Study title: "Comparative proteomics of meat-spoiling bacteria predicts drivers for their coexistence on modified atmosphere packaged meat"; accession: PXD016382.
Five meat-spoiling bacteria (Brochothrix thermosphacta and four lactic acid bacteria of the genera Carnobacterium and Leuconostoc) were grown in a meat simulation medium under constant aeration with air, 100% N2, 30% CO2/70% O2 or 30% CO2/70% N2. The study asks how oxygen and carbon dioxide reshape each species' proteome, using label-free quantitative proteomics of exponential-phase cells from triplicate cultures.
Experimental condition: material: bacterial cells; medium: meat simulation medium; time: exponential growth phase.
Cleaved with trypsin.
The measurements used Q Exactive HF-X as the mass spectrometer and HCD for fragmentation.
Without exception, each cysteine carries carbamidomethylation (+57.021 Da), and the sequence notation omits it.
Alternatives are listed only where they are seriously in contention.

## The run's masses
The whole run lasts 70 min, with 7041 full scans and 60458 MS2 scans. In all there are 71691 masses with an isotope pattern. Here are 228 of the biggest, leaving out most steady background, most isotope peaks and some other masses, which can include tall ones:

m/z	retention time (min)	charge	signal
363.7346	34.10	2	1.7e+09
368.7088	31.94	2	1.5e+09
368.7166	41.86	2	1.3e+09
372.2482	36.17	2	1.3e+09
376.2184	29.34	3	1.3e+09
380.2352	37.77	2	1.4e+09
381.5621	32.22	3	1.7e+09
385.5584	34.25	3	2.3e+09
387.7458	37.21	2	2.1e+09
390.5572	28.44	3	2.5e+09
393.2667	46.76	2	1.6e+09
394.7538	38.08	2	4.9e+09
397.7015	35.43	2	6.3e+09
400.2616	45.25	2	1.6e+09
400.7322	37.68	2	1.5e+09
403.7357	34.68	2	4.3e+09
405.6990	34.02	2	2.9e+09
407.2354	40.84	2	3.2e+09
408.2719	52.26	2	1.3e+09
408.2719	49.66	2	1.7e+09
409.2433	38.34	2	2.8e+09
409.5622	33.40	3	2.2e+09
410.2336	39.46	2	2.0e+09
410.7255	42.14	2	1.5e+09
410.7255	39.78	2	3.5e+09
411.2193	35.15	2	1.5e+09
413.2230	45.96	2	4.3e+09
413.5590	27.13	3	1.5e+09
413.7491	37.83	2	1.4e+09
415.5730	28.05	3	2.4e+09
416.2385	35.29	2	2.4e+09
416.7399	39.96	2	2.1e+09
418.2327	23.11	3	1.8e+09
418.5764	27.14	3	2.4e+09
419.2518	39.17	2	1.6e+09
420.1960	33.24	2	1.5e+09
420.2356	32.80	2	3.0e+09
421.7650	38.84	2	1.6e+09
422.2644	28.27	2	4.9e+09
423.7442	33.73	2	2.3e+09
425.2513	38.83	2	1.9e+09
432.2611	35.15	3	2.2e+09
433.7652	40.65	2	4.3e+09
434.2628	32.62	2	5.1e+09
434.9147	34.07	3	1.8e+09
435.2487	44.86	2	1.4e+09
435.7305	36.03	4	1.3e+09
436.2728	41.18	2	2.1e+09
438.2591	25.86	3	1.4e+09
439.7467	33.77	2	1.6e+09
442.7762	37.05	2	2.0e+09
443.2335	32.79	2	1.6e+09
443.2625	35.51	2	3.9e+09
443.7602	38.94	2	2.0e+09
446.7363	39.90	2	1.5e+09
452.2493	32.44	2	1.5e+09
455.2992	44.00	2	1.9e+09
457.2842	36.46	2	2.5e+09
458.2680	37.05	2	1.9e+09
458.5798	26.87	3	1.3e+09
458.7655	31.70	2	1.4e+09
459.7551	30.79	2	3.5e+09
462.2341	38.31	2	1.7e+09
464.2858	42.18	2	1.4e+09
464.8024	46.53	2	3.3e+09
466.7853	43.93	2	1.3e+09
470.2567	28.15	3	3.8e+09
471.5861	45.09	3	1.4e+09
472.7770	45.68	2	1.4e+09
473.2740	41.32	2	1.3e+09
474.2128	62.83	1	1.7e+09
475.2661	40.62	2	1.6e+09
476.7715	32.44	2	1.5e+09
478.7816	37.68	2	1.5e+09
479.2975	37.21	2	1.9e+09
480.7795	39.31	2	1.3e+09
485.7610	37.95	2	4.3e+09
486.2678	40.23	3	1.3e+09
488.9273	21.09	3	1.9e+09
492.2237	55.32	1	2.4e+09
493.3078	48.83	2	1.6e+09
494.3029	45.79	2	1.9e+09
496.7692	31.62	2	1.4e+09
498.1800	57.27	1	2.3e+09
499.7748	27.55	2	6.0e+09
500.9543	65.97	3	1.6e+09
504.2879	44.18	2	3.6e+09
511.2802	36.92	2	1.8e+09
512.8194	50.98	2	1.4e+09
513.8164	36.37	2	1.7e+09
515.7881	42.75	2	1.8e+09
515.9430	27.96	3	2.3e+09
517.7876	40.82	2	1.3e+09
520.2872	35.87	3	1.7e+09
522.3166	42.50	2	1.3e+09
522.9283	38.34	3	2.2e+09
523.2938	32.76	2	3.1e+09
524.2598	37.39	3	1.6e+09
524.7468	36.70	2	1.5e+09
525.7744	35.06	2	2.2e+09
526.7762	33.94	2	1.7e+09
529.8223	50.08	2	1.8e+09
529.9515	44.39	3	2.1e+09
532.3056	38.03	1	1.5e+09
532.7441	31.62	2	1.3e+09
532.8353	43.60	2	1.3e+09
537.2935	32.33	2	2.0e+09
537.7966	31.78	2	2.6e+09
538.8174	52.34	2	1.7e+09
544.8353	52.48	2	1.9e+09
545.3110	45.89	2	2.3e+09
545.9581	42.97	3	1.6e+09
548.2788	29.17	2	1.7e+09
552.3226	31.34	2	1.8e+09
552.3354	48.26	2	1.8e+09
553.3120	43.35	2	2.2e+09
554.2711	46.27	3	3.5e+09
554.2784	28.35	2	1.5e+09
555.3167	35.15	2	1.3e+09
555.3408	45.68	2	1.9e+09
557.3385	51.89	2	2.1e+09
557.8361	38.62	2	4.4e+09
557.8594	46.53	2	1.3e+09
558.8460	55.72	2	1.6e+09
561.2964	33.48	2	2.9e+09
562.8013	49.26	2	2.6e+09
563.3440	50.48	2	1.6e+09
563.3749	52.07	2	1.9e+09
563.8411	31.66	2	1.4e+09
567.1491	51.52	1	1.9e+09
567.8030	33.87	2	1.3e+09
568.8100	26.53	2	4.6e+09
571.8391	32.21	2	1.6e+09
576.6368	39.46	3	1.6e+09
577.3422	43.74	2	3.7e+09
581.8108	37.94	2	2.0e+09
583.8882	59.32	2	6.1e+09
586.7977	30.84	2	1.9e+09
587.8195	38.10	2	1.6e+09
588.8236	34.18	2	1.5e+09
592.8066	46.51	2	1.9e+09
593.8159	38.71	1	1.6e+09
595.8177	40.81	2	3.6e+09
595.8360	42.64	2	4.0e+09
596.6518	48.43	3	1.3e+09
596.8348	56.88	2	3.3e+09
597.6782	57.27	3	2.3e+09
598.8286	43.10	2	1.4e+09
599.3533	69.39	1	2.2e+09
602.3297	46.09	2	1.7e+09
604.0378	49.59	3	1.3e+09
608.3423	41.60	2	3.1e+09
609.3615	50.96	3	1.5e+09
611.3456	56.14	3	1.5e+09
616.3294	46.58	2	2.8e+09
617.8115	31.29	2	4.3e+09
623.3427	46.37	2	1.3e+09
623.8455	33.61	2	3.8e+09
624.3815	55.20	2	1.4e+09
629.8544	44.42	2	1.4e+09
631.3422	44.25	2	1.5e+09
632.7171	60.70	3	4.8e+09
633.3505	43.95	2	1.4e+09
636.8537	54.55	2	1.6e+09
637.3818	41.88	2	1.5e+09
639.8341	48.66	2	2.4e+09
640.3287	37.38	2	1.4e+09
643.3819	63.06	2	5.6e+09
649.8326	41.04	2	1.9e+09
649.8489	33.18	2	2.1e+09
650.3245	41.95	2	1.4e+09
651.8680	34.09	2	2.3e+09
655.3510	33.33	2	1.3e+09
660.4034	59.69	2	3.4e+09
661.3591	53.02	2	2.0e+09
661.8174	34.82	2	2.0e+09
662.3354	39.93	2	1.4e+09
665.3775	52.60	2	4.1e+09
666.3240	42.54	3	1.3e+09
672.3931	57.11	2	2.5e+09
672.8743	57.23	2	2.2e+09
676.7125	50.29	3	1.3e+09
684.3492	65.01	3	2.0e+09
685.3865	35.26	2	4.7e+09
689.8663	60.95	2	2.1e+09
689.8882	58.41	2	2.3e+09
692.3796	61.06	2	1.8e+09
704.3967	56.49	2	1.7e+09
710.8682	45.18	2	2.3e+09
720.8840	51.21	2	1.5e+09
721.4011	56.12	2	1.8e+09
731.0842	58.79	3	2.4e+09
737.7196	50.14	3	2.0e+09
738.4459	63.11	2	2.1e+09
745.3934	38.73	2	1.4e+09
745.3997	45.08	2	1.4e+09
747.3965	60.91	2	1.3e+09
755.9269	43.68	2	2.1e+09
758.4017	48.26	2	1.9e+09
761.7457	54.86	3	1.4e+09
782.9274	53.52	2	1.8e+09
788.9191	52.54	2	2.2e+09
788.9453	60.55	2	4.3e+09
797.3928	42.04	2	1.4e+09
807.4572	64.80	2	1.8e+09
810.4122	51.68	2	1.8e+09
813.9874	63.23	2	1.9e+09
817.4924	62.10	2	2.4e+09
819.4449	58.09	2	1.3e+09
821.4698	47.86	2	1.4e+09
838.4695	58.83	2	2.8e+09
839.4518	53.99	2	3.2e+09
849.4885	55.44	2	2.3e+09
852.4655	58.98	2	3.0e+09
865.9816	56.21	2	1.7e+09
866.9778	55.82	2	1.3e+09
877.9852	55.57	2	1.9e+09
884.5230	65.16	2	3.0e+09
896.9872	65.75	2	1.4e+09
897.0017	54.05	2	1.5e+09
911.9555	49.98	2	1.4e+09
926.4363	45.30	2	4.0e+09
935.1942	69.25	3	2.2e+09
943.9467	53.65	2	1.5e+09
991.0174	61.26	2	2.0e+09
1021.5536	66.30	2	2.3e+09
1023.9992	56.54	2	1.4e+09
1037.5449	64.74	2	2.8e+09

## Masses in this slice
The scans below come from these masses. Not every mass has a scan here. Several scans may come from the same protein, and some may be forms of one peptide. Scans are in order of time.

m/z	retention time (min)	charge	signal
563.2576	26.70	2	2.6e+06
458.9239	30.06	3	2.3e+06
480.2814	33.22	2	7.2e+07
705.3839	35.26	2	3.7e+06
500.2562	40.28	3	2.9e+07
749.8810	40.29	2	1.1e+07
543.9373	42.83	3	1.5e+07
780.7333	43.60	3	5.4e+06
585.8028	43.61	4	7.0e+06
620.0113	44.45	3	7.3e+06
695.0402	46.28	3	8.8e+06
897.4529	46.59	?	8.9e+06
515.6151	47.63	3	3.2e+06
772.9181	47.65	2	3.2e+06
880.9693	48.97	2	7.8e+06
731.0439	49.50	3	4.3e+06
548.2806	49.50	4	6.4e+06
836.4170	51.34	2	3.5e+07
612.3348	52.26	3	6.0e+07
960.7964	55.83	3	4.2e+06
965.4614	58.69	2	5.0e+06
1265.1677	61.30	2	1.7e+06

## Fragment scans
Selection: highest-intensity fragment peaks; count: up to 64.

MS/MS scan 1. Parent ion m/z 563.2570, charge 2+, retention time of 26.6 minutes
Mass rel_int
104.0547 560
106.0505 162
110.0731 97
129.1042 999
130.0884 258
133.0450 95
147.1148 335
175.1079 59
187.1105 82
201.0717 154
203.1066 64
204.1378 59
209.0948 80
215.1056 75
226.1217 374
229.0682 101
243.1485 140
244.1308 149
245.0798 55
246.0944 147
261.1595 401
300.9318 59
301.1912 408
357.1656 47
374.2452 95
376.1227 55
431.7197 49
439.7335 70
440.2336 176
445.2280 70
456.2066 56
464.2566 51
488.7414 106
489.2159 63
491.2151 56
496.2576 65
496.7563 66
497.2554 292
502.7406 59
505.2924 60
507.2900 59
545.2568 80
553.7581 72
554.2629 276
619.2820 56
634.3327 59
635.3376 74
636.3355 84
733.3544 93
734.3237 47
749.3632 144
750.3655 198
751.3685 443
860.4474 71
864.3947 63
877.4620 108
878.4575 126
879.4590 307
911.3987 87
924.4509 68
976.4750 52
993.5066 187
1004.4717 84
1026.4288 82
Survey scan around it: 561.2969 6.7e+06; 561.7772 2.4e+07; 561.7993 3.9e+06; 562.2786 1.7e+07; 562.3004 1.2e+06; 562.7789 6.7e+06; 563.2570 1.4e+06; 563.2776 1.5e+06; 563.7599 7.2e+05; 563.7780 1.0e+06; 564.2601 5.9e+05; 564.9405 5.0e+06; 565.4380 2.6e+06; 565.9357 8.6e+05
Interpreted peaks: y1-H2O at 129.10; y1-NH3 at 130.09; imm C(cam) at 133.05; y1 at 147.11; a2 at 187.11; y2 at 204.14; b2 at 215.11; y3 at 301.19; y8^2 at 456.21; y4 at 464.26; y7-H2O at 733.35; y7 at 751.37; y8 at 911.40; y9 at 1026.43
Peptide: VDCGETYPGK, probability 0.99
From: Histidinol-phosphatase (BTBSAS_140021, A0A2X0QUR2)
Probably co-isolated: MNKDEMLNK, charge 2, m/z 561.78; its peaks: b2 at 246.09; y2 at 261.16; y3 at 374.25; b4 at 489.22; y5 at 634.33; y6 at 749.36; y7 at 877.46

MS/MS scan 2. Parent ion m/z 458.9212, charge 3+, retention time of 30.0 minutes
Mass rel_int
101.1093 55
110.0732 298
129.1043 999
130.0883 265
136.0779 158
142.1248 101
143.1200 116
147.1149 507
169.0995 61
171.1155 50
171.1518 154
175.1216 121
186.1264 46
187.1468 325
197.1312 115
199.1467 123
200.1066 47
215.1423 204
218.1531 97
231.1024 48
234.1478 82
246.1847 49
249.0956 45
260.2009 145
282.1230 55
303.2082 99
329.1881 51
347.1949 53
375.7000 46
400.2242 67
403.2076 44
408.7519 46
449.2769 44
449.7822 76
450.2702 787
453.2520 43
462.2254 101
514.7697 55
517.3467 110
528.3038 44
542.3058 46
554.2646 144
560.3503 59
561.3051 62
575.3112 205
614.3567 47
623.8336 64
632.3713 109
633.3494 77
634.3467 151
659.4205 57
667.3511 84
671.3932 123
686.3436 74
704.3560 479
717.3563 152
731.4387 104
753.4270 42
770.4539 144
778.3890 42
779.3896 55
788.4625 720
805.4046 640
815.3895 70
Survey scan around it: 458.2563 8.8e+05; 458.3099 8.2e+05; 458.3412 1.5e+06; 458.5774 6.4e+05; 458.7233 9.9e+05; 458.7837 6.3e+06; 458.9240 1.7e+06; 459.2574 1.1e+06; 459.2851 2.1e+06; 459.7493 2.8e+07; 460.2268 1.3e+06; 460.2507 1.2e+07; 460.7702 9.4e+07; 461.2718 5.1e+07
Interpreted peaks: a1 at 101.11; imm H at 110.07; y1-H2O at 129.10; y1-NH3 at 130.09; imm Y at 136.08; y1 at 147.11; y2 at 234.15; precursor-NH3^3 at 453.25; b9^2 at 514.77; y10^2 at 542.31; y5 at 560.35; y11^2 at 623.83; y6 at 659.42
Peptide: KYADTHVVNISK, probability 0.90
From: ABC transporter ATP-binding protein (CNY62_09910, A0A1D2LNZ3)
Probably co-isolated: KGVDTLGVK, charge 2, m/z 458.78; its peaks: b2 at 186.13; y2 at 246.18; y3 at 303.21; b4 at 400.22; b6 at 614.36; y6 at 632.37; y7 at 731.44; b8 at 770.45; y8 at 788.46

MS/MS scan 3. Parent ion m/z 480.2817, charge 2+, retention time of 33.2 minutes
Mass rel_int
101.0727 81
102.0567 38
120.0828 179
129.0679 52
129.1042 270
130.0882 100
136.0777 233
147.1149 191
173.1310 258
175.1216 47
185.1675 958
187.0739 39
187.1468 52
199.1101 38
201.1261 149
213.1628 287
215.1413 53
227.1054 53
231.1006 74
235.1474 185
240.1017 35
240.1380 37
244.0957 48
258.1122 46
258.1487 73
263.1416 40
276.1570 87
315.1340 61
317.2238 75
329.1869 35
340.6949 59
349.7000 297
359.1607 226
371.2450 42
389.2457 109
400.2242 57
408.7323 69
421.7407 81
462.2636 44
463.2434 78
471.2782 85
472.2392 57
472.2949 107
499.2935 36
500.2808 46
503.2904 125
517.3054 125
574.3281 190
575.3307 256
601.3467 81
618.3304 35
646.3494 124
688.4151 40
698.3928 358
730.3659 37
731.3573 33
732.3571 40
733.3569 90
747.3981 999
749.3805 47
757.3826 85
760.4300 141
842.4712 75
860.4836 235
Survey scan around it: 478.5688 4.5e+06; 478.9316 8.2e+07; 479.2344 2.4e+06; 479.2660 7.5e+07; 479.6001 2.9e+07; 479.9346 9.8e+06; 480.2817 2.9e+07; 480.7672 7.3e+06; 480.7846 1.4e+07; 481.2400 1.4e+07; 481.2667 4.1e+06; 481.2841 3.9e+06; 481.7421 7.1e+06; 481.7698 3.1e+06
Interpreted peaks: imm Q at 101.07; imm E at 102.06; y1-H2O at 129.10; y1-NH3 at 130.09; y1 at 147.11; a2 at 185.17; int(LT-CO) at 187.15; b2 at 213.16; int(LT) at 215.14; int(TE) at 231.10; int(EQ-H2O) at 240.10; int(EQ) at 258.11; y2-H2O at 258.15; y2 at 276.16; int(TEQ) at 359.16; y3 at 389.25; y7-H2O^2 at 421.74; precursor-H2O^2 at 471.28; y4-H2O at 499.29; y4-NH3 at 500.28; y4 at 517.31; y5 at 646.35; y6-NH3 at 730.37; y6 at 747.40; y7-H2O at 842.47; y7 at 860.48
Peptide: VLTEQIEK, probability 0.99
From: Putative tetratricopeptide repeat family protein (YrrB) (BTBSAS_110055, A0A2X0QDH7)

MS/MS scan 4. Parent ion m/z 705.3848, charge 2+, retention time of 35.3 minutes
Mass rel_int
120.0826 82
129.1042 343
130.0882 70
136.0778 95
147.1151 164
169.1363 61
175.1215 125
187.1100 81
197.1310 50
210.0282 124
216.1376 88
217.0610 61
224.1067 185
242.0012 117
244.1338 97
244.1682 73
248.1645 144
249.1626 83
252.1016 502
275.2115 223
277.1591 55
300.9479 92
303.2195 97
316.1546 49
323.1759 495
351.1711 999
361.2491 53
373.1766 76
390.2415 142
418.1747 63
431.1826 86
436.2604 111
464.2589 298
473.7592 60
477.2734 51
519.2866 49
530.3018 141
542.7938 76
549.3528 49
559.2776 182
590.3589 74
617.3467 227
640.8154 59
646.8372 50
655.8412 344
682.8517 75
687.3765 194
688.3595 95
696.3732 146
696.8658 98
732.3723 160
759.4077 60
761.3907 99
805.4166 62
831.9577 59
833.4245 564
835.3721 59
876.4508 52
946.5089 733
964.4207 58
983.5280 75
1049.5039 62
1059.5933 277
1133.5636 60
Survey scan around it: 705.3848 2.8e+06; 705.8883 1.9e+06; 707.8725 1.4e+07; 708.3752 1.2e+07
Interpreted peaks: y1-H2O at 129.10; y1-NH3 at 130.09; y1 at 147.12; a2 at 169.14; b2 at 197.13; y2 at 248.16; y3 at 361.25; y9^2 at 542.79; y11-H2O^2 at 646.84; y11^2 at 655.84; precursor-H2O^2 at 696.37; precursor-NH3^2 at 696.87; y8 at 983.53; b9 at 1049.50
Peptide: VPETHQIEDITK, probability 0.90
From: beta-N-acetylhexosaminidase (CNY62_00435, A0A1D2LK72)

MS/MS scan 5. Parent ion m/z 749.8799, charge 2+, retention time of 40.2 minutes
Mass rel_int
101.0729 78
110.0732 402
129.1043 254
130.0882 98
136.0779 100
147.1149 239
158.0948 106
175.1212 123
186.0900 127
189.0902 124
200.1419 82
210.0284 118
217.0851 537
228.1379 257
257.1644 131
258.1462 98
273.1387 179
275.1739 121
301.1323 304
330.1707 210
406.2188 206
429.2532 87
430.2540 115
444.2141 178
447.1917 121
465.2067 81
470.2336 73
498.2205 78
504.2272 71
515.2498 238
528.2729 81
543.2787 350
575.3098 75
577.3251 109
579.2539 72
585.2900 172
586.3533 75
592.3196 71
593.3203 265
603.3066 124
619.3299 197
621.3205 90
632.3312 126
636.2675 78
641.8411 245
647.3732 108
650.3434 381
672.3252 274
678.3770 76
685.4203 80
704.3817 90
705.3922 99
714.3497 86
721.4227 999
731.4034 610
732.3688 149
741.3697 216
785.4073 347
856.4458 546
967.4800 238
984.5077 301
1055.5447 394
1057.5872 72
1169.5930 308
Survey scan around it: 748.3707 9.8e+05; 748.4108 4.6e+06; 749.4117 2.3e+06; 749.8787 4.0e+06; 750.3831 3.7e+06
Interpreted peaks: imm Q at 101.07; imm H at 110.07; y1-H2O at 129.10; y1-NH3 at 130.09; y1 at 147.11; int(NA-CO) at 158.09; int(NA) at 186.09; a2 at 189.09; int(LN-CO) at 200.14; b2 at 217.09; int(LN) at 228.14; y2-H2O at 257.16; y2-NH3 at 258.15; y2 at 275.17; b3 at 330.17; y3 at 406.22; b4 at 444.21; b5-NH3 at 498.22; b5 at 515.25; y9^2 at 528.27; y4 at 543.28; y11^2 at 641.84; y5 at 672.33; b7 at 714.35; precursor-NH3^2 at 741.37; y6 at 785.41; y7 at 856.45; y8-NH3 at 967.48; y8 at 984.51; y9 at 1055.54; y10 at 1169.59
Peptide: TDLNAQALEHMQK, probability 0.99
From: Putative tetratricopeptide repeat family protein (YrrB) (BTBSAS_110055, A0A2X0QDH7)

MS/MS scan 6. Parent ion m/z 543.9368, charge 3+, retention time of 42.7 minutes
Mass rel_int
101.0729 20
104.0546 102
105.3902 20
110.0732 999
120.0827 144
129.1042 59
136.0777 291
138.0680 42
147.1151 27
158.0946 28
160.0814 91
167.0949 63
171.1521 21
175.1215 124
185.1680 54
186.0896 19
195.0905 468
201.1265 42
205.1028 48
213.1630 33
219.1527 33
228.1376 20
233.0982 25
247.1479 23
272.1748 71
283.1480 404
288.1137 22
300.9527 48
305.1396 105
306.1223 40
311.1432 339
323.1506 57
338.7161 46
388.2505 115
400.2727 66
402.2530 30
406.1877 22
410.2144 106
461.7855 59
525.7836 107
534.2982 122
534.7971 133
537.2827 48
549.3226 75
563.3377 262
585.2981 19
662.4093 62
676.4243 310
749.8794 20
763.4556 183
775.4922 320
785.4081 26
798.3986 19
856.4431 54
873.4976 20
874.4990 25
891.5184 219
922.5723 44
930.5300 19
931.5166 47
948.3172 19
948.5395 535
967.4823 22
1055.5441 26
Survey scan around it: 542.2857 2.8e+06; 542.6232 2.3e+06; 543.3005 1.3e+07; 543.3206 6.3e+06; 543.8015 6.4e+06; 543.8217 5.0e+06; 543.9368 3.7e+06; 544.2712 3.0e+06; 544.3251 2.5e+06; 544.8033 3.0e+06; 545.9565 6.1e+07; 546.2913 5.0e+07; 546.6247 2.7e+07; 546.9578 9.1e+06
Relative to scan 5, this peptide measures about 131.04 Da heavier. The peaks in common include scan 5's y1, y6, y7 and y9.
Interpreted peaks: imm Q at 101.07; imm M at 104.05; imm H at 110.07; y1-H2O at 129.10; y1 at 147.12; a2 at 205.10; b2 at 233.10; y10^2 at 585.30; y13^2 at 749.88; y6 at 785.41; y7 at 856.44; y8-NH3 at 967.48; y9 at 1055.54
Peptide: MTDLNAQALEHMQK, probability 0.99
From: Putative tetratricopeptide repeat family protein (YrrB) (BTBSAS_110055, A0A2X0QDH7)
Probably co-isolated: HGQTLFNLR, charge 2, m/z 543.30; its peaks: y1 at 175.12; b2 at 195.09; b3 at 323.15; y3 at 402.25; b5 at 537.28; y4 at 549.32; y5 at 662.41; y6 at 763.46; b7 at 798.40; y7 at 891.52; y8 at 948.54

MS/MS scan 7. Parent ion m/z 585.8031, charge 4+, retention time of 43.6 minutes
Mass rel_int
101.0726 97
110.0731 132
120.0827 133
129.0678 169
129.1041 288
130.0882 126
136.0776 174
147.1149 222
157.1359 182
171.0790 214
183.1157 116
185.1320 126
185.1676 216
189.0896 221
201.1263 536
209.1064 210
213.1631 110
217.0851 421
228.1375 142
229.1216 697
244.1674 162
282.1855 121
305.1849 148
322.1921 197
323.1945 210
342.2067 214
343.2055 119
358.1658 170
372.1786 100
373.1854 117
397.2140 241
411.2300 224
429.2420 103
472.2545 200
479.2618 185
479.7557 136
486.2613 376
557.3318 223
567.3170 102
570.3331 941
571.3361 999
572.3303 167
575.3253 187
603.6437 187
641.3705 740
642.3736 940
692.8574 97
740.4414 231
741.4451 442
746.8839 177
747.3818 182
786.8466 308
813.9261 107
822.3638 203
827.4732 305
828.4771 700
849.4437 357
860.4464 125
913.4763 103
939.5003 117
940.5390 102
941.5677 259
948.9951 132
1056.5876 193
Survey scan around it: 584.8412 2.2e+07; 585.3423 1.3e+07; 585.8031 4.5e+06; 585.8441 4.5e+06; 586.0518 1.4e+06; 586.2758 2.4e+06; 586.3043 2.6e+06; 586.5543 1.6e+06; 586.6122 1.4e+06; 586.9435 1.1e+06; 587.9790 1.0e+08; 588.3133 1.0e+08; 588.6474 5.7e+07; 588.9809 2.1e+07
Relative to scan 5, the neutral mass is about 841.44 Da heavier. Shared peaks include that scan's b2 and y1. Shifted by that mass, divided by the ion's charge: that scan's y9^2 to 949.00 (y17^2 here).
Interpreted peaks: imm Q at 101.07; imm H at 110.07; y1-H2O at 129.10; y1-NH3 at 130.09; y1 at 147.11; a2 at 189.09; b2 at 217.09; y4-NH3 at 429.24; y9-NH3^2 at 486.26; y12^2 at 692.86; y14^2 at 813.93; y15^2 at 849.44; y8 at 860.45; y16^2 at 913.48; y17^2 at 949.00
Peptide: TDLNAQALEHMQKGEVEEAVK, probability 0.90
From: Putative tetratricopeptide repeat family protein (YrrB) (BTBSAS_110055, A0A2X0QDH7)

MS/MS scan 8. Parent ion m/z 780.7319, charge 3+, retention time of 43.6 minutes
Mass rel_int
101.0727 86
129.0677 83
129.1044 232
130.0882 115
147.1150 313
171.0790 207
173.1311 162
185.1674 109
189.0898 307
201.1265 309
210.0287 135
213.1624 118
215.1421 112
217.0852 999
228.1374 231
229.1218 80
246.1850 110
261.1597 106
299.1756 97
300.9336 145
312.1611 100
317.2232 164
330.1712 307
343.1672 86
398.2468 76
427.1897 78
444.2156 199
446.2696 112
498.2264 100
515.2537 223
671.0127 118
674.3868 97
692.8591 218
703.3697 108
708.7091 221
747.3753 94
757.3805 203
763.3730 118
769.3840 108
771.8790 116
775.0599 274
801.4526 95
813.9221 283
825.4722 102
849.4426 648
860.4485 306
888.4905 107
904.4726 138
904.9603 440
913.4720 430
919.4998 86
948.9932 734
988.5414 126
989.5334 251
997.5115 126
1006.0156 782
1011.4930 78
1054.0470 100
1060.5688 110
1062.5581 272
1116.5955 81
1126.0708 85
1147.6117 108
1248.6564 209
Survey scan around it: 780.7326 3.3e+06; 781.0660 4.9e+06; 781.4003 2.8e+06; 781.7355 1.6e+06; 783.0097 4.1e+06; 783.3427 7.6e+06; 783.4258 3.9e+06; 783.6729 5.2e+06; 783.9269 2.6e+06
Same neutral mass as scan 7, at another charge and at about the same time. The peaks in common include scan 7's b2, y1, y8, y12^2, y14^2, y15^2, y16^2 and y17^2.
Interpreted peaks: imm Q at 101.07; y1-H2O at 129.10; y1-NH3 at 130.09; y1 at 147.12; a2 at 189.09; int(DL-CO) at 201.13; b2 at 217.09; int(LN) at 228.14; int(DL) at 229.12; y2 at 246.19; int(LNA) at 299.18; b3-H2O at 312.16; y3 at 317.22; b3 at 330.17; int(DLN) at 343.17; b4-NH3 at 427.19; b4 at 444.22; y4 at 446.27; b5-NH3 at 498.23; b5 at 515.25; y18^3 at 671.01; y6 at 674.39; y12^2 at 692.86; y19^3 at 708.71; y13^2 at 757.38; b14^2 at 769.38; precursor-NH3^3 at 775.06; y14^2 at 813.92; y15^2 at 849.44; y8 at 860.45; y16-H2O^2 at 904.47; y16-NH3^2 at 904.96; y16^2 at 913.47; y17^2 at 948.99; y9 at 988.54; y18^2 at 1006.02; y19-NH3^2 at 1054.05; y19^2 at 1062.56
Peptide: TDLNAQALEHMQKGEVEEAVK, probability 0.99
From: Putative tetratricopeptide repeat family protein (YrrB) (BTBSAS_110055, A0A2X0QDH7)

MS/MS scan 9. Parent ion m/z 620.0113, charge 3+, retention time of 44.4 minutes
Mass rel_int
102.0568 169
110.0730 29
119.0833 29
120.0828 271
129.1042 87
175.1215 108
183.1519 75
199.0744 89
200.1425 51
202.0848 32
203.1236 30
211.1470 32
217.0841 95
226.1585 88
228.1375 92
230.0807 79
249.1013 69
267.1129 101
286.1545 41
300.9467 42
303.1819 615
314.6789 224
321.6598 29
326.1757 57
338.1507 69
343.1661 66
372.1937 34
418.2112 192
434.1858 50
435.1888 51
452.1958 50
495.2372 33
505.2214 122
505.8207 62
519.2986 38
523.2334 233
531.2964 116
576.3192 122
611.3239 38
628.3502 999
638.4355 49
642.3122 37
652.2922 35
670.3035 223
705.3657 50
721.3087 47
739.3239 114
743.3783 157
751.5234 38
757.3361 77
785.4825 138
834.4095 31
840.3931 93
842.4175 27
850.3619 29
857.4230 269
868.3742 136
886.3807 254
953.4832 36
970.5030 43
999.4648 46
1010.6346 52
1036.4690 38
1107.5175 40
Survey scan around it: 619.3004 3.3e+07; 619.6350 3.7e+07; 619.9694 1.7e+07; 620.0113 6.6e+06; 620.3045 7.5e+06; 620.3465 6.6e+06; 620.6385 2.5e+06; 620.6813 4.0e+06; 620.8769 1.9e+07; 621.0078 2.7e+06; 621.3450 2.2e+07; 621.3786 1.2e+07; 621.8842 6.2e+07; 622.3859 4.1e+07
Interpreted peaks: imm E at 102.06; y1 at 175.12; y5 at 519.30; y6 at 576.32; b6 at 638.44; y7 at 705.37; b7 at 751.52; y8 at 834.41; y10 at 1036.47; y11 at 1107.52
Peptide: SKVPLLIASDEEGGTVSR, probability 0.90
From: beta-N-acetylhexosaminidase (CNY62_00435, A0A1D2LK72)

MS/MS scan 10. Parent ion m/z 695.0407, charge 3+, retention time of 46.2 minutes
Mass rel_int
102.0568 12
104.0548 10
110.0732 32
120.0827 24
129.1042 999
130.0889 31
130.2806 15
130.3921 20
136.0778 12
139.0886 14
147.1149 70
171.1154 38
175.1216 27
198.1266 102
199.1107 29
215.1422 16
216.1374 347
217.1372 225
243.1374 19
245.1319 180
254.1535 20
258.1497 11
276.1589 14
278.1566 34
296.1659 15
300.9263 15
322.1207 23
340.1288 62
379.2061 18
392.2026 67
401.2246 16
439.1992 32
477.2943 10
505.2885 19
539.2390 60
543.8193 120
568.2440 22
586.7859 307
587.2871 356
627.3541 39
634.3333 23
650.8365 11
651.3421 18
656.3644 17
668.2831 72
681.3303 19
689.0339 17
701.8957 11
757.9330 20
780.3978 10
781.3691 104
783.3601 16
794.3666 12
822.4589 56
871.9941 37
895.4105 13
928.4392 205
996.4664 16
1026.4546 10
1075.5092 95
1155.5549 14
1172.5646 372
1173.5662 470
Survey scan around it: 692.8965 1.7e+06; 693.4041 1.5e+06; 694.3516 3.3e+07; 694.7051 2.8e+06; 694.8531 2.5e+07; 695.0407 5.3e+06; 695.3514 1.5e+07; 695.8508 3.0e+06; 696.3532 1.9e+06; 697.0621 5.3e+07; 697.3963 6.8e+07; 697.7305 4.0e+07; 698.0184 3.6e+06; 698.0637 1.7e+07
Interpreted peaks: imm E at 102.06; imm H at 110.07; y1-H2O at 129.10; y1-NH3 at 130.09; y1 at 147.11; y2-H2O at 258.15; y2 at 276.16; b3-H2O at 322.12; b3 at 340.13; b4 at 439.20; y9^2 at 543.82; b5 at 568.24; y16^3 at 627.35; y17^3 at 656.36; b6 at 681.33; precursor-NH3^3 at 689.03; y13^2 at 757.93; b7 at 780.40; y14^2 at 822.46; y15^2 at 871.99; b9 at 996.47
Peptide: DSHVEIVTDTRPLTELEK isolated at M+1, probability 0.90
From: beta-N-acetylhexosaminidase (CNY62_00435, A0A1D2LK72)

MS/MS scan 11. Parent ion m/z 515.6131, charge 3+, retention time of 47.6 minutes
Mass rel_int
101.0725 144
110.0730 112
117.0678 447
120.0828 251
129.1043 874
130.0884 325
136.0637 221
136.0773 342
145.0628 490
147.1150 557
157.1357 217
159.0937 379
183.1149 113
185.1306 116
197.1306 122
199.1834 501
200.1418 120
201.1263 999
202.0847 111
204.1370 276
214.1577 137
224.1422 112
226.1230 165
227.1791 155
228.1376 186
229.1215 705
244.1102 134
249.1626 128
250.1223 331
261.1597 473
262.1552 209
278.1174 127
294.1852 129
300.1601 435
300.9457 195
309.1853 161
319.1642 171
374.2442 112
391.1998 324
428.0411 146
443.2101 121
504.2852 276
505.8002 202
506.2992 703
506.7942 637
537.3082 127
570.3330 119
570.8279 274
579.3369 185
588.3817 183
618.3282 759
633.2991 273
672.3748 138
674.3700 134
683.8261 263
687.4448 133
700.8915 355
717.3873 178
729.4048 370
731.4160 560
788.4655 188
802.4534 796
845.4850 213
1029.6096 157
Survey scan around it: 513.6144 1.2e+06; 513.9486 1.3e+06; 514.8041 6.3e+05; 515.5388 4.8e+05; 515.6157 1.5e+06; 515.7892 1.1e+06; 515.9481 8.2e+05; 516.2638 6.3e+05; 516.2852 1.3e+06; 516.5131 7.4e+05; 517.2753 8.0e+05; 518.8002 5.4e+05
Interpreted peaks: imm Q at 101.07; a2 at 117.07; y1-H2O at 129.10; y1-NH3 at 130.09; b2 at 145.06; y1 at 147.12; imm W at 159.09; b3 at 202.08; y2 at 261.16; y3 at 374.24; int(GWQA) at 443.21; y9-H2O^2 at 506.30; y9-NH3^2 at 506.79; y10-H2O^2 at 570.33; y10-NH3^2 at 570.83; y10^2 at 579.34; y11^2 at 672.37; y12^2 at 700.89; y6 at 717.39; y13^2 at 729.40; y7 at 845.49; y9 at 1029.61
Peptide: SGGWQAIKDDIINK, probability 0.99
From: beta-N-acetylhexosaminidase (CNY62_00435, A0A1D2LK72)

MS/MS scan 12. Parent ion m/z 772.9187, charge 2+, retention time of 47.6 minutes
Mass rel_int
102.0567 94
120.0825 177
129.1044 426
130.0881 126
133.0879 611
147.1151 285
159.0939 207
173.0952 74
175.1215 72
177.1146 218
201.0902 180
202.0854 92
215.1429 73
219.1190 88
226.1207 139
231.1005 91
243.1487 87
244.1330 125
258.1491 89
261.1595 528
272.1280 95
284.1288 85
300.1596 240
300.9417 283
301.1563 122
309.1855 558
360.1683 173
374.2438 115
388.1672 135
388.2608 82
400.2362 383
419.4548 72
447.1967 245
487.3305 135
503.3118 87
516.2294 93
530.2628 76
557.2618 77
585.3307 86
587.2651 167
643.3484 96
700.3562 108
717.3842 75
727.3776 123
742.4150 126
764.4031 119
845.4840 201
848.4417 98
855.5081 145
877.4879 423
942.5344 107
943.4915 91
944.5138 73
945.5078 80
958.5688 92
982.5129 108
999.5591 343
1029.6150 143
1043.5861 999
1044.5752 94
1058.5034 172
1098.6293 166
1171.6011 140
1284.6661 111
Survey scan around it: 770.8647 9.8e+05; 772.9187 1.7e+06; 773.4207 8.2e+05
Same neutral mass as scan 11, in a different charge state and at about the same time. Shared peaks include scan 11's b3, y1, y2, y3, y6, y7 and y9.
Interpreted peaks: y1-H2O at 129.10; y1-NH3 at 130.09; y1 at 147.12; imm W at 159.09; b3 at 202.09; y2-H2O at 243.15; y2-NH3 at 244.13; y2 at 261.16; y3 at 374.24; b4 at 388.17; y4 at 487.33; b5 at 516.23; y5-NH3 at 585.33; b6 at 587.27; y6-NH3 at 700.36; y6 at 717.38; precursor-NH3^2 at 764.40; y7 at 845.48; y8 at 958.57; y9 at 1029.62; b10 at 1058.50; b12 at 1284.67
Peptide: SGGWQAIKDDIINK, probability 0.99
From: beta-N-acetylhexosaminidase (CNY62_00435, A0A1D2LK72)

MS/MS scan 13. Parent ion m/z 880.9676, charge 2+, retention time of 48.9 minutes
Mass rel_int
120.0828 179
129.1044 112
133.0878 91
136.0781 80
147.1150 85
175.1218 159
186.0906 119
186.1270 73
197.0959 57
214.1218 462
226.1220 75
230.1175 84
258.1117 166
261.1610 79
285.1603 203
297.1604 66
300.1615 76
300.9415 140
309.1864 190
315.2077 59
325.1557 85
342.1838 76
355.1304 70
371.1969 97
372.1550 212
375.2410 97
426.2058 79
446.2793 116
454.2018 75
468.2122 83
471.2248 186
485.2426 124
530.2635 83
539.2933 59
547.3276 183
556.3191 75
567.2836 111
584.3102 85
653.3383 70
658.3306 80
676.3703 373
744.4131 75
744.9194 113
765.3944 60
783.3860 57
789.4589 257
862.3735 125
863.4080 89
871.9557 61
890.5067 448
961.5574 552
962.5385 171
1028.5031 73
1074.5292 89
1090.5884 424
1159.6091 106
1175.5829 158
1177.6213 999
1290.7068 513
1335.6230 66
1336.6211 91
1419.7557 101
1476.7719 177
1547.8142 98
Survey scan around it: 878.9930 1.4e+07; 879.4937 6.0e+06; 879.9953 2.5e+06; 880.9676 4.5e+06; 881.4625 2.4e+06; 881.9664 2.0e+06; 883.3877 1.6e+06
Interpreted peaks: y1 at 175.12; int(NA) at 186.09; a2 at 186.13; b2-NH3 at 197.10; b2 at 214.12; int(AGE) at 258.11; b3 at 285.16; int(GEL) at 300.16; b4-NH3 at 325.16; b4 at 342.18; int(AGEL) at 371.20; int(NAGE) at 372.16; y3 at 375.24; y4 at 446.28; b5-NH3 at 454.20; b5 at 471.22; y5 at 547.33; a6 at 556.32; b6-NH3 at 567.28; b6 at 584.31; b7-H2O at 653.34; y6 at 676.37; y7 at 789.46; precursor-H2O^2 at 871.96; y8 at 890.51; y10 at 1090.59; y11-H2O at 1159.61; y11 at 1177.62; y12 at 1290.71; y13 at 1419.76; y14 at 1476.77; y15 at 1547.81
Peptide: VNAGELSEATIETATVR, probability 0.99
From: beta-N-acetylhexosaminidase (CNY62_00435, A0A1D2LK72)
Probably co-isolated: TAGIELTIVSNNNEER, charge 2, m/z 880.46; its peaks: b3 at 230.12; y7 at 862.37; y9 at 1074.53; y10 at 1175.58

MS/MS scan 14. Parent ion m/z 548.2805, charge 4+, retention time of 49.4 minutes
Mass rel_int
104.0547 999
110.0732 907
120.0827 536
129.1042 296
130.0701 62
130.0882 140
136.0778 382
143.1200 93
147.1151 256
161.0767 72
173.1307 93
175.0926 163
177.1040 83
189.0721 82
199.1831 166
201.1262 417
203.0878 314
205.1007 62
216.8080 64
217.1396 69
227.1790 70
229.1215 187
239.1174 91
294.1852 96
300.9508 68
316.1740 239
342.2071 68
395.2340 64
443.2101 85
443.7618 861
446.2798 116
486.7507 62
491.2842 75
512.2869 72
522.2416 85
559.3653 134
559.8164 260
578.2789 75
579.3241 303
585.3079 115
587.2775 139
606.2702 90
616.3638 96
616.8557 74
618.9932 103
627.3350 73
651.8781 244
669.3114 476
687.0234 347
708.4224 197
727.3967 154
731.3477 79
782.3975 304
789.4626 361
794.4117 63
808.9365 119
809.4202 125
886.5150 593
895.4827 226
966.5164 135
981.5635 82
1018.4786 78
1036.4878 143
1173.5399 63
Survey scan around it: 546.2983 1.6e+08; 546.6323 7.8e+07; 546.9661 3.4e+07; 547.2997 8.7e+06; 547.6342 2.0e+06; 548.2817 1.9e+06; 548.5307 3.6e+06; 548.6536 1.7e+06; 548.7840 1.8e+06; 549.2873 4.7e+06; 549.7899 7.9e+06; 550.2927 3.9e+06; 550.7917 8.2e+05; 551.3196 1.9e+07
Interpreted peaks: imm M at 104.05; imm H at 110.07; imm F at 120.08; y1-H2O at 129.10; y1-NH3 at 130.09; imm Y at 136.08; y1 at 147.12; a2 at 161.08; int(SI-CO) at 173.13; int(GF-CO) at 177.10; b2 at 189.07; int(SI) at 201.13; int(GF) at 205.10; int(TH) at 239.12; y2 at 294.19; y7^2 at 395.23; int(GFTH) at 443.21; y8^2 at 443.76; y9^2 at 512.29; y5 at 579.32; y15^3 at 585.31; y16^3 at 618.99; y11^2 at 627.34; y18^3 at 687.02; y13^2 at 727.40; y7 at 789.46; y14^2 at 808.94; y8 at 886.52
Peptide: MGFTHYSITEHPPLPTSFK, probability 0.99
From: Histidinol-phosphatase (BTBSAS_140021, A0A2X0QUR2)
Probably co-isolated: DLIALHGDHLITVAR, charge 3, m/z 548.65; its peaks: b2 at 229.12; b3 at 342.21; y4 at 446.28; y5 at 559.37; y9 at 981.56

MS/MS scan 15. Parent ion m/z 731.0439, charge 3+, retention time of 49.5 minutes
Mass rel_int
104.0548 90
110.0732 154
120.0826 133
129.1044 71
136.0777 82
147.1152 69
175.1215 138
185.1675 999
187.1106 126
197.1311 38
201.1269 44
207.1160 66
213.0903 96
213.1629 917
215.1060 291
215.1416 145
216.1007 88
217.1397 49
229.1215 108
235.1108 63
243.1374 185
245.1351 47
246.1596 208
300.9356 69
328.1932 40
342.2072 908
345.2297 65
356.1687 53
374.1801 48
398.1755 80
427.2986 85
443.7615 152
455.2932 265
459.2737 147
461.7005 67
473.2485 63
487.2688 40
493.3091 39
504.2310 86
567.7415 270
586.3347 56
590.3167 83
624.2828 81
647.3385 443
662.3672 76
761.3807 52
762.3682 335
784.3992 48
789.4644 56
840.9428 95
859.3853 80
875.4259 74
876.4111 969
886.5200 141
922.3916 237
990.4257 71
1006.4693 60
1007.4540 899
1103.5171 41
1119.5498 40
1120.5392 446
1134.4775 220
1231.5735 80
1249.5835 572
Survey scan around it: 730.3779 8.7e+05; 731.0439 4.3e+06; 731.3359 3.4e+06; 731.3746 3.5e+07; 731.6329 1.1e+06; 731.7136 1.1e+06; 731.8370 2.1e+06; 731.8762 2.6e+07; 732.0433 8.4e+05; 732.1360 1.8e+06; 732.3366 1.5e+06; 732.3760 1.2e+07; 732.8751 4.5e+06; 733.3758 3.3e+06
Interpreted peaks: -
Peptide: none found

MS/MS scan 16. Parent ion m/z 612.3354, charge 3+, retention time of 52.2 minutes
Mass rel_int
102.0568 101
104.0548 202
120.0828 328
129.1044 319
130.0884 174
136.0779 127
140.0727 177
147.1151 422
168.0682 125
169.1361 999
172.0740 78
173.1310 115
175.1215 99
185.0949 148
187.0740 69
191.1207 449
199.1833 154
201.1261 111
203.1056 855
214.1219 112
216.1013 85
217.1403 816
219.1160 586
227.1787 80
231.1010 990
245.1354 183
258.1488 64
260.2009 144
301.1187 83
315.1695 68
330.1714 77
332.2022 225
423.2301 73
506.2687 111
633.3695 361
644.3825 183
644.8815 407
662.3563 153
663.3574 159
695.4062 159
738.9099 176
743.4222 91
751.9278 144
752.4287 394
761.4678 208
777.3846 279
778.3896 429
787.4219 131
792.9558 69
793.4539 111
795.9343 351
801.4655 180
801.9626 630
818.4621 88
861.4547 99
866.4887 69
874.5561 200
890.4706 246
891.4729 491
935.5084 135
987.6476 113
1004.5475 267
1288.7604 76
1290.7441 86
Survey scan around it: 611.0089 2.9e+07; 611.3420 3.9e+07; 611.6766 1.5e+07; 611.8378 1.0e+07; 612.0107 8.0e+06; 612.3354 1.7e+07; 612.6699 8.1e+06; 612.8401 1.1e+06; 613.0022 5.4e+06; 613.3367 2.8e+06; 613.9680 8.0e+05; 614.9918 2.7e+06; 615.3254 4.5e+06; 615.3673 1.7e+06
Interpreted peaks: imm E at 102.06; imm M at 104.05; imm F at 120.08; y1-H2O at 129.10; y1-NH3 at 130.09; y1 at 147.12; a2 at 217.14; b2 at 245.14; y2-H2O at 258.15; int(NGE) at 301.12; y3 at 423.23; y5 at 633.37; y13^2 at 738.91; y6 at 761.47; y14-NH3^2 at 787.42; y14^2 at 795.93; y15^2 at 861.45; y7 at 874.56; y8 at 987.65; y11 at 1290.74
Peptide: LMNGEDSTIIKPLFEK, probability 0.99
From: Putative tetratricopeptide repeat family protein (YrrB) (BTBSAS_110055, A0A2X0QDH7)

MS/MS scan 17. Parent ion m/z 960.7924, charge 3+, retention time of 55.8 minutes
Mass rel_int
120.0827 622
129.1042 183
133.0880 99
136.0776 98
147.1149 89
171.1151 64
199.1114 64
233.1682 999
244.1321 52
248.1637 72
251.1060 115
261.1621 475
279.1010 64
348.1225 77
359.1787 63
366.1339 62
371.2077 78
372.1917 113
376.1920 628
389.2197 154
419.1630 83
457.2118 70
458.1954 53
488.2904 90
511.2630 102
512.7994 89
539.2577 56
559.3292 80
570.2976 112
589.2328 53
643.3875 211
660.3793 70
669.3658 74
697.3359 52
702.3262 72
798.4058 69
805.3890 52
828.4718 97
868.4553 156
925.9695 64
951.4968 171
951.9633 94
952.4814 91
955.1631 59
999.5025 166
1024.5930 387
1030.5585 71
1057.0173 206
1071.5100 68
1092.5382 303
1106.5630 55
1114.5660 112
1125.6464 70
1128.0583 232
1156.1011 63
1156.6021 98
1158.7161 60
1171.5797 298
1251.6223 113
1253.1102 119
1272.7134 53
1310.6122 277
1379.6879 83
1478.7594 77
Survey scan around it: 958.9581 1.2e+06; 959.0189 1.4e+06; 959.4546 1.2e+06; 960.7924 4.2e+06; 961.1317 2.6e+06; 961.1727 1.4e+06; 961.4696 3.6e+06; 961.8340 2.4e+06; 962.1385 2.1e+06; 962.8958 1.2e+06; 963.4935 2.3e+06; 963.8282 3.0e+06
Interpreted peaks: imm F at 120.08; y1-H2O at 129.10; imm Y at 136.08; y1 at 147.11; int(GL) at 171.12; a2 at 233.17; y2-NH3 at 244.13; int(YS) at 251.11; b2 at 261.16; int(DY) at 279.10; int(DYS-H2O) at 348.12; int(DYS) at 366.13; y3-H2O at 371.21; y3-NH3 at 372.19; b3 at 376.19; y3 at 389.22; y4 at 488.29; a4 at 511.26; b4 at 539.26; y5 at 559.33; y6 at 660.38; b6 at 697.34; y16^2 at 868.46; y17^2 at 925.97; y9 at 951.50; y18^2 at 999.50; y19^2 at 1057.02; y20^2 at 1092.54; y10 at 1114.57; y21^2 at 1128.06; y22^2 at 1171.58; y11 at 1251.62; y23^2 at 1253.11; b24^2 at 1310.61; y12 at 1379.69; y13 at 1478.76
Peptide: FIDYSAADFDSGLVQHYGSFTAVQNK, probability 0.90
From: Histidinol-phosphatase (BTBSAS_140021, A0A2X0QUR2)

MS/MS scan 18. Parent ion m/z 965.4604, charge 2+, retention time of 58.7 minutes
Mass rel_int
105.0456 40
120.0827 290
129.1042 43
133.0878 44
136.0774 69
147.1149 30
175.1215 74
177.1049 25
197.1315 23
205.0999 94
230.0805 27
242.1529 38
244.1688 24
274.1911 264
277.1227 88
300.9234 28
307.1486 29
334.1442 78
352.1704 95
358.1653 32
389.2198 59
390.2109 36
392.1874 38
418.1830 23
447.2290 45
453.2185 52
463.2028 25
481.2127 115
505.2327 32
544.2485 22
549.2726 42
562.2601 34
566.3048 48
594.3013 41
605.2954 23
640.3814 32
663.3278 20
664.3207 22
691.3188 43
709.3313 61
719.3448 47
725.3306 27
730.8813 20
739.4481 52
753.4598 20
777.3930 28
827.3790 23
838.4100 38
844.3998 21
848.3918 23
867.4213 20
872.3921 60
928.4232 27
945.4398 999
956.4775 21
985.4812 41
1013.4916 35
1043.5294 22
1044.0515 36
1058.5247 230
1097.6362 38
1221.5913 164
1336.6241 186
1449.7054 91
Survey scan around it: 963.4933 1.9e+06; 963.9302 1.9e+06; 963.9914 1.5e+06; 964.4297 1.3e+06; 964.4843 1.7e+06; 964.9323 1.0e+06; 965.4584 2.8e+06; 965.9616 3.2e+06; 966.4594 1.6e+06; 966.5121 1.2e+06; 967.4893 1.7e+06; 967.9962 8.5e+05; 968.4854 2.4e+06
Interpreted peaks: imm F at 120.08; imm Y at 136.08; y1 at 175.12; a2 at 177.10; b2 at 205.10; y2 at 274.19; int(FE) at 277.12; int(GFE) at 334.14; b3 at 352.17; int(ELD) at 358.17; y3 at 389.22; int(FEL) at 390.21; int(LDY) at 392.19; int(GFEL) at 447.23; a4 at 453.22; b4-H2O at 463.20; b4 at 481.21; int(FELD) at 505.23; a5 at 566.30; b5 at 594.30; y5 at 605.30; b6-H2O at 691.32; b6 at 709.33; y6 at 719.34; a7 at 844.40; y7 at 848.39; b7 at 872.39; y8 at 945.44; b8 at 985.48; y9 at 1058.52; y10 at 1221.59; y11 at 1336.62; y12 at 1449.71
Peptide: FGFELDYLPENTDDVR, probability 0.99
From: Histidinol-phosphatase (BTBSAS_140021, A0A2X0QUR2)

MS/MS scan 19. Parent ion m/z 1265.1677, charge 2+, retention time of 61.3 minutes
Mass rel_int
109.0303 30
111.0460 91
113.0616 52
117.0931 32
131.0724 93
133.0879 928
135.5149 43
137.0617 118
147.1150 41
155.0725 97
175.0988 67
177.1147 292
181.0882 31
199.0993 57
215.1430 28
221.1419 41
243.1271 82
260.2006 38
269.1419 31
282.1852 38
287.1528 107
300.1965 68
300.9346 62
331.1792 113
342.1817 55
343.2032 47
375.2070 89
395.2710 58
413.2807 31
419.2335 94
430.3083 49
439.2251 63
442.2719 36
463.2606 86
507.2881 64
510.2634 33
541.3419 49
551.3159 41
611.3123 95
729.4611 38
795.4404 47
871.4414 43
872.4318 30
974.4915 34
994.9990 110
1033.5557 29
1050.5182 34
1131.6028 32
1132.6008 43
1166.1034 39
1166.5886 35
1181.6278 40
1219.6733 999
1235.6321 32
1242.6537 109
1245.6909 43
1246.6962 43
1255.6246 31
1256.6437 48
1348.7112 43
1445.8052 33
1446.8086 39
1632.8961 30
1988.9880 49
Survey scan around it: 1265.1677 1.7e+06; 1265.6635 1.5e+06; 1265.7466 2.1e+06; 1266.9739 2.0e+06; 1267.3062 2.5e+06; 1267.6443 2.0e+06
Interpreted peaks: y1 at 147.12; b3-H2O at 282.19; b3 at 300.20; b4-H2O at 395.27; b4 at 413.28; y3 at 439.23; y4 at 510.26; b5 at 541.34; y5 at 611.31; y7 at 795.44; y18^2 at 995.00; b9 at 1033.56; y19-NH3^2 at 1050.52; y21^2 at 1166.10; y11 at 1181.63; b11 at 1235.63; precursor-NH3^2 at 1256.64; b12 at 1348.71; y18 at 1988.99
Peptide: VVTLQPEHEMALSALDAITAYEK, probability 0.99
From: Putative tetratricopeptide repeat family protein (YrrB) (BTBSAS_110055, A0A2X0QDH7)

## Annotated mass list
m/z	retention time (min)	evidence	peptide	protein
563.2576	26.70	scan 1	VDCGETYPGK	Histidinol-phosphatase (A0A2X0QUR2)
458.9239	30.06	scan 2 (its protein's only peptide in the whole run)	KYADTHVVNISK	ABC transporter ATP-binding protein (A0A1D2LNZ3) (rests on one peptide)
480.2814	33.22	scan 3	VLTEQIEK	Putative tetratricopeptide repeat family protein (YrrB) (A0A2X0QDH7)
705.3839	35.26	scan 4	VPETHQIEDITK	beta-N-acetylhexosaminidase (A0A1D2LK72)
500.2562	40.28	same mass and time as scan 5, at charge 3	TDLNAQALEHMQK	Putative tetratricopeptide repeat family protein (YrrB) (A0A2X0QDH7)
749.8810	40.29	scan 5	TDLNAQALEHMQK	Putative tetratricopeptide repeat family protein (YrrB) (A0A2X0QDH7)
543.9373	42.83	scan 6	MTDLNAQALEHMQK	Putative tetratricopeptide repeat family protein (YrrB) (A0A2X0QDH7)
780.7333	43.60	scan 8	TDLNAQALEHMQKGEVEEAVK	Putative tetratricopeptide repeat family protein (YrrB) (A0A2X0QDH7)
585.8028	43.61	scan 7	TDLNAQALEHMQKGEVEEAVK	Putative tetratricopeptide repeat family protein (YrrB) (A0A2X0QDH7)
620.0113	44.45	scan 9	SKVPLLIASDEEGGTVSR	beta-N-acetylhexosaminidase (A0A1D2LK72)
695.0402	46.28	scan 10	DSHVEIVTDTRPLTELEK isolated at M+1	beta-N-acetylhexosaminidase (A0A1D2LK72)
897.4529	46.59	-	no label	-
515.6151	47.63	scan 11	SGGWQAIKDDIINK	beta-N-acetylhexosaminidase (A0A1D2LK72)
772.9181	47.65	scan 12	SGGWQAIKDDIINK	beta-N-acetylhexosaminidase (A0A1D2LK72)
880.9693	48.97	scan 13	VNAGELSEATIETATVR	beta-N-acetylhexosaminidase (A0A1D2LK72)
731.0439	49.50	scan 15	no label	-
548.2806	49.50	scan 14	MGFTHYSITEHPPLPTSFK	Histidinol-phosphatase (A0A2X0QUR2)
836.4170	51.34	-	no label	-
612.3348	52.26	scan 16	LMNGEDSTIIKPLFEK	Putative tetratricopeptide repeat family protein (YrrB) (A0A2X0QDH7)
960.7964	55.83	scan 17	FIDYSAADFDSGLVQHYGSFTAVQNK	Histidinol-phosphatase (A0A2X0QUR2)
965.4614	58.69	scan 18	FGFELDYLPENTDDVR	Histidinol-phosphatase (A0A2X0QUR2)
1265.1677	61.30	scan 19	VVTLQPEHEMALSALDAITAYEK	Putative tetratricopeptide repeat family protein (YrrB) (A0A2X0QDH7)

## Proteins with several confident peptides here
- Scans 1, 14, 17 and 18: 4 peptides of Histidinol-phosphatase (BTBSAS_140021, A0A2X0QUR2). These scans cover residues 30-48, 90-105, 133-158 and 231-240 of its 277 residues.
- Scans 3, 5, 6, 7, 8, 16 and 19: 6 peptides of Putative tetratricopeptide repeat family protein (YrrB) (BTBSAS_110055, A0A2X0QDH7). These scans cover residues 1-30 and 182-220 of its 220 residues.
- Scans 4, 9, 10, 11, 12 and 13: 5 peptides of beta-N-acetylhexosaminidase (CNY62_00435, A0A1D2LK72). These scans cover residues 83-94, 126-143, 164-177, 247-264 and 364-380 of its 395 residues.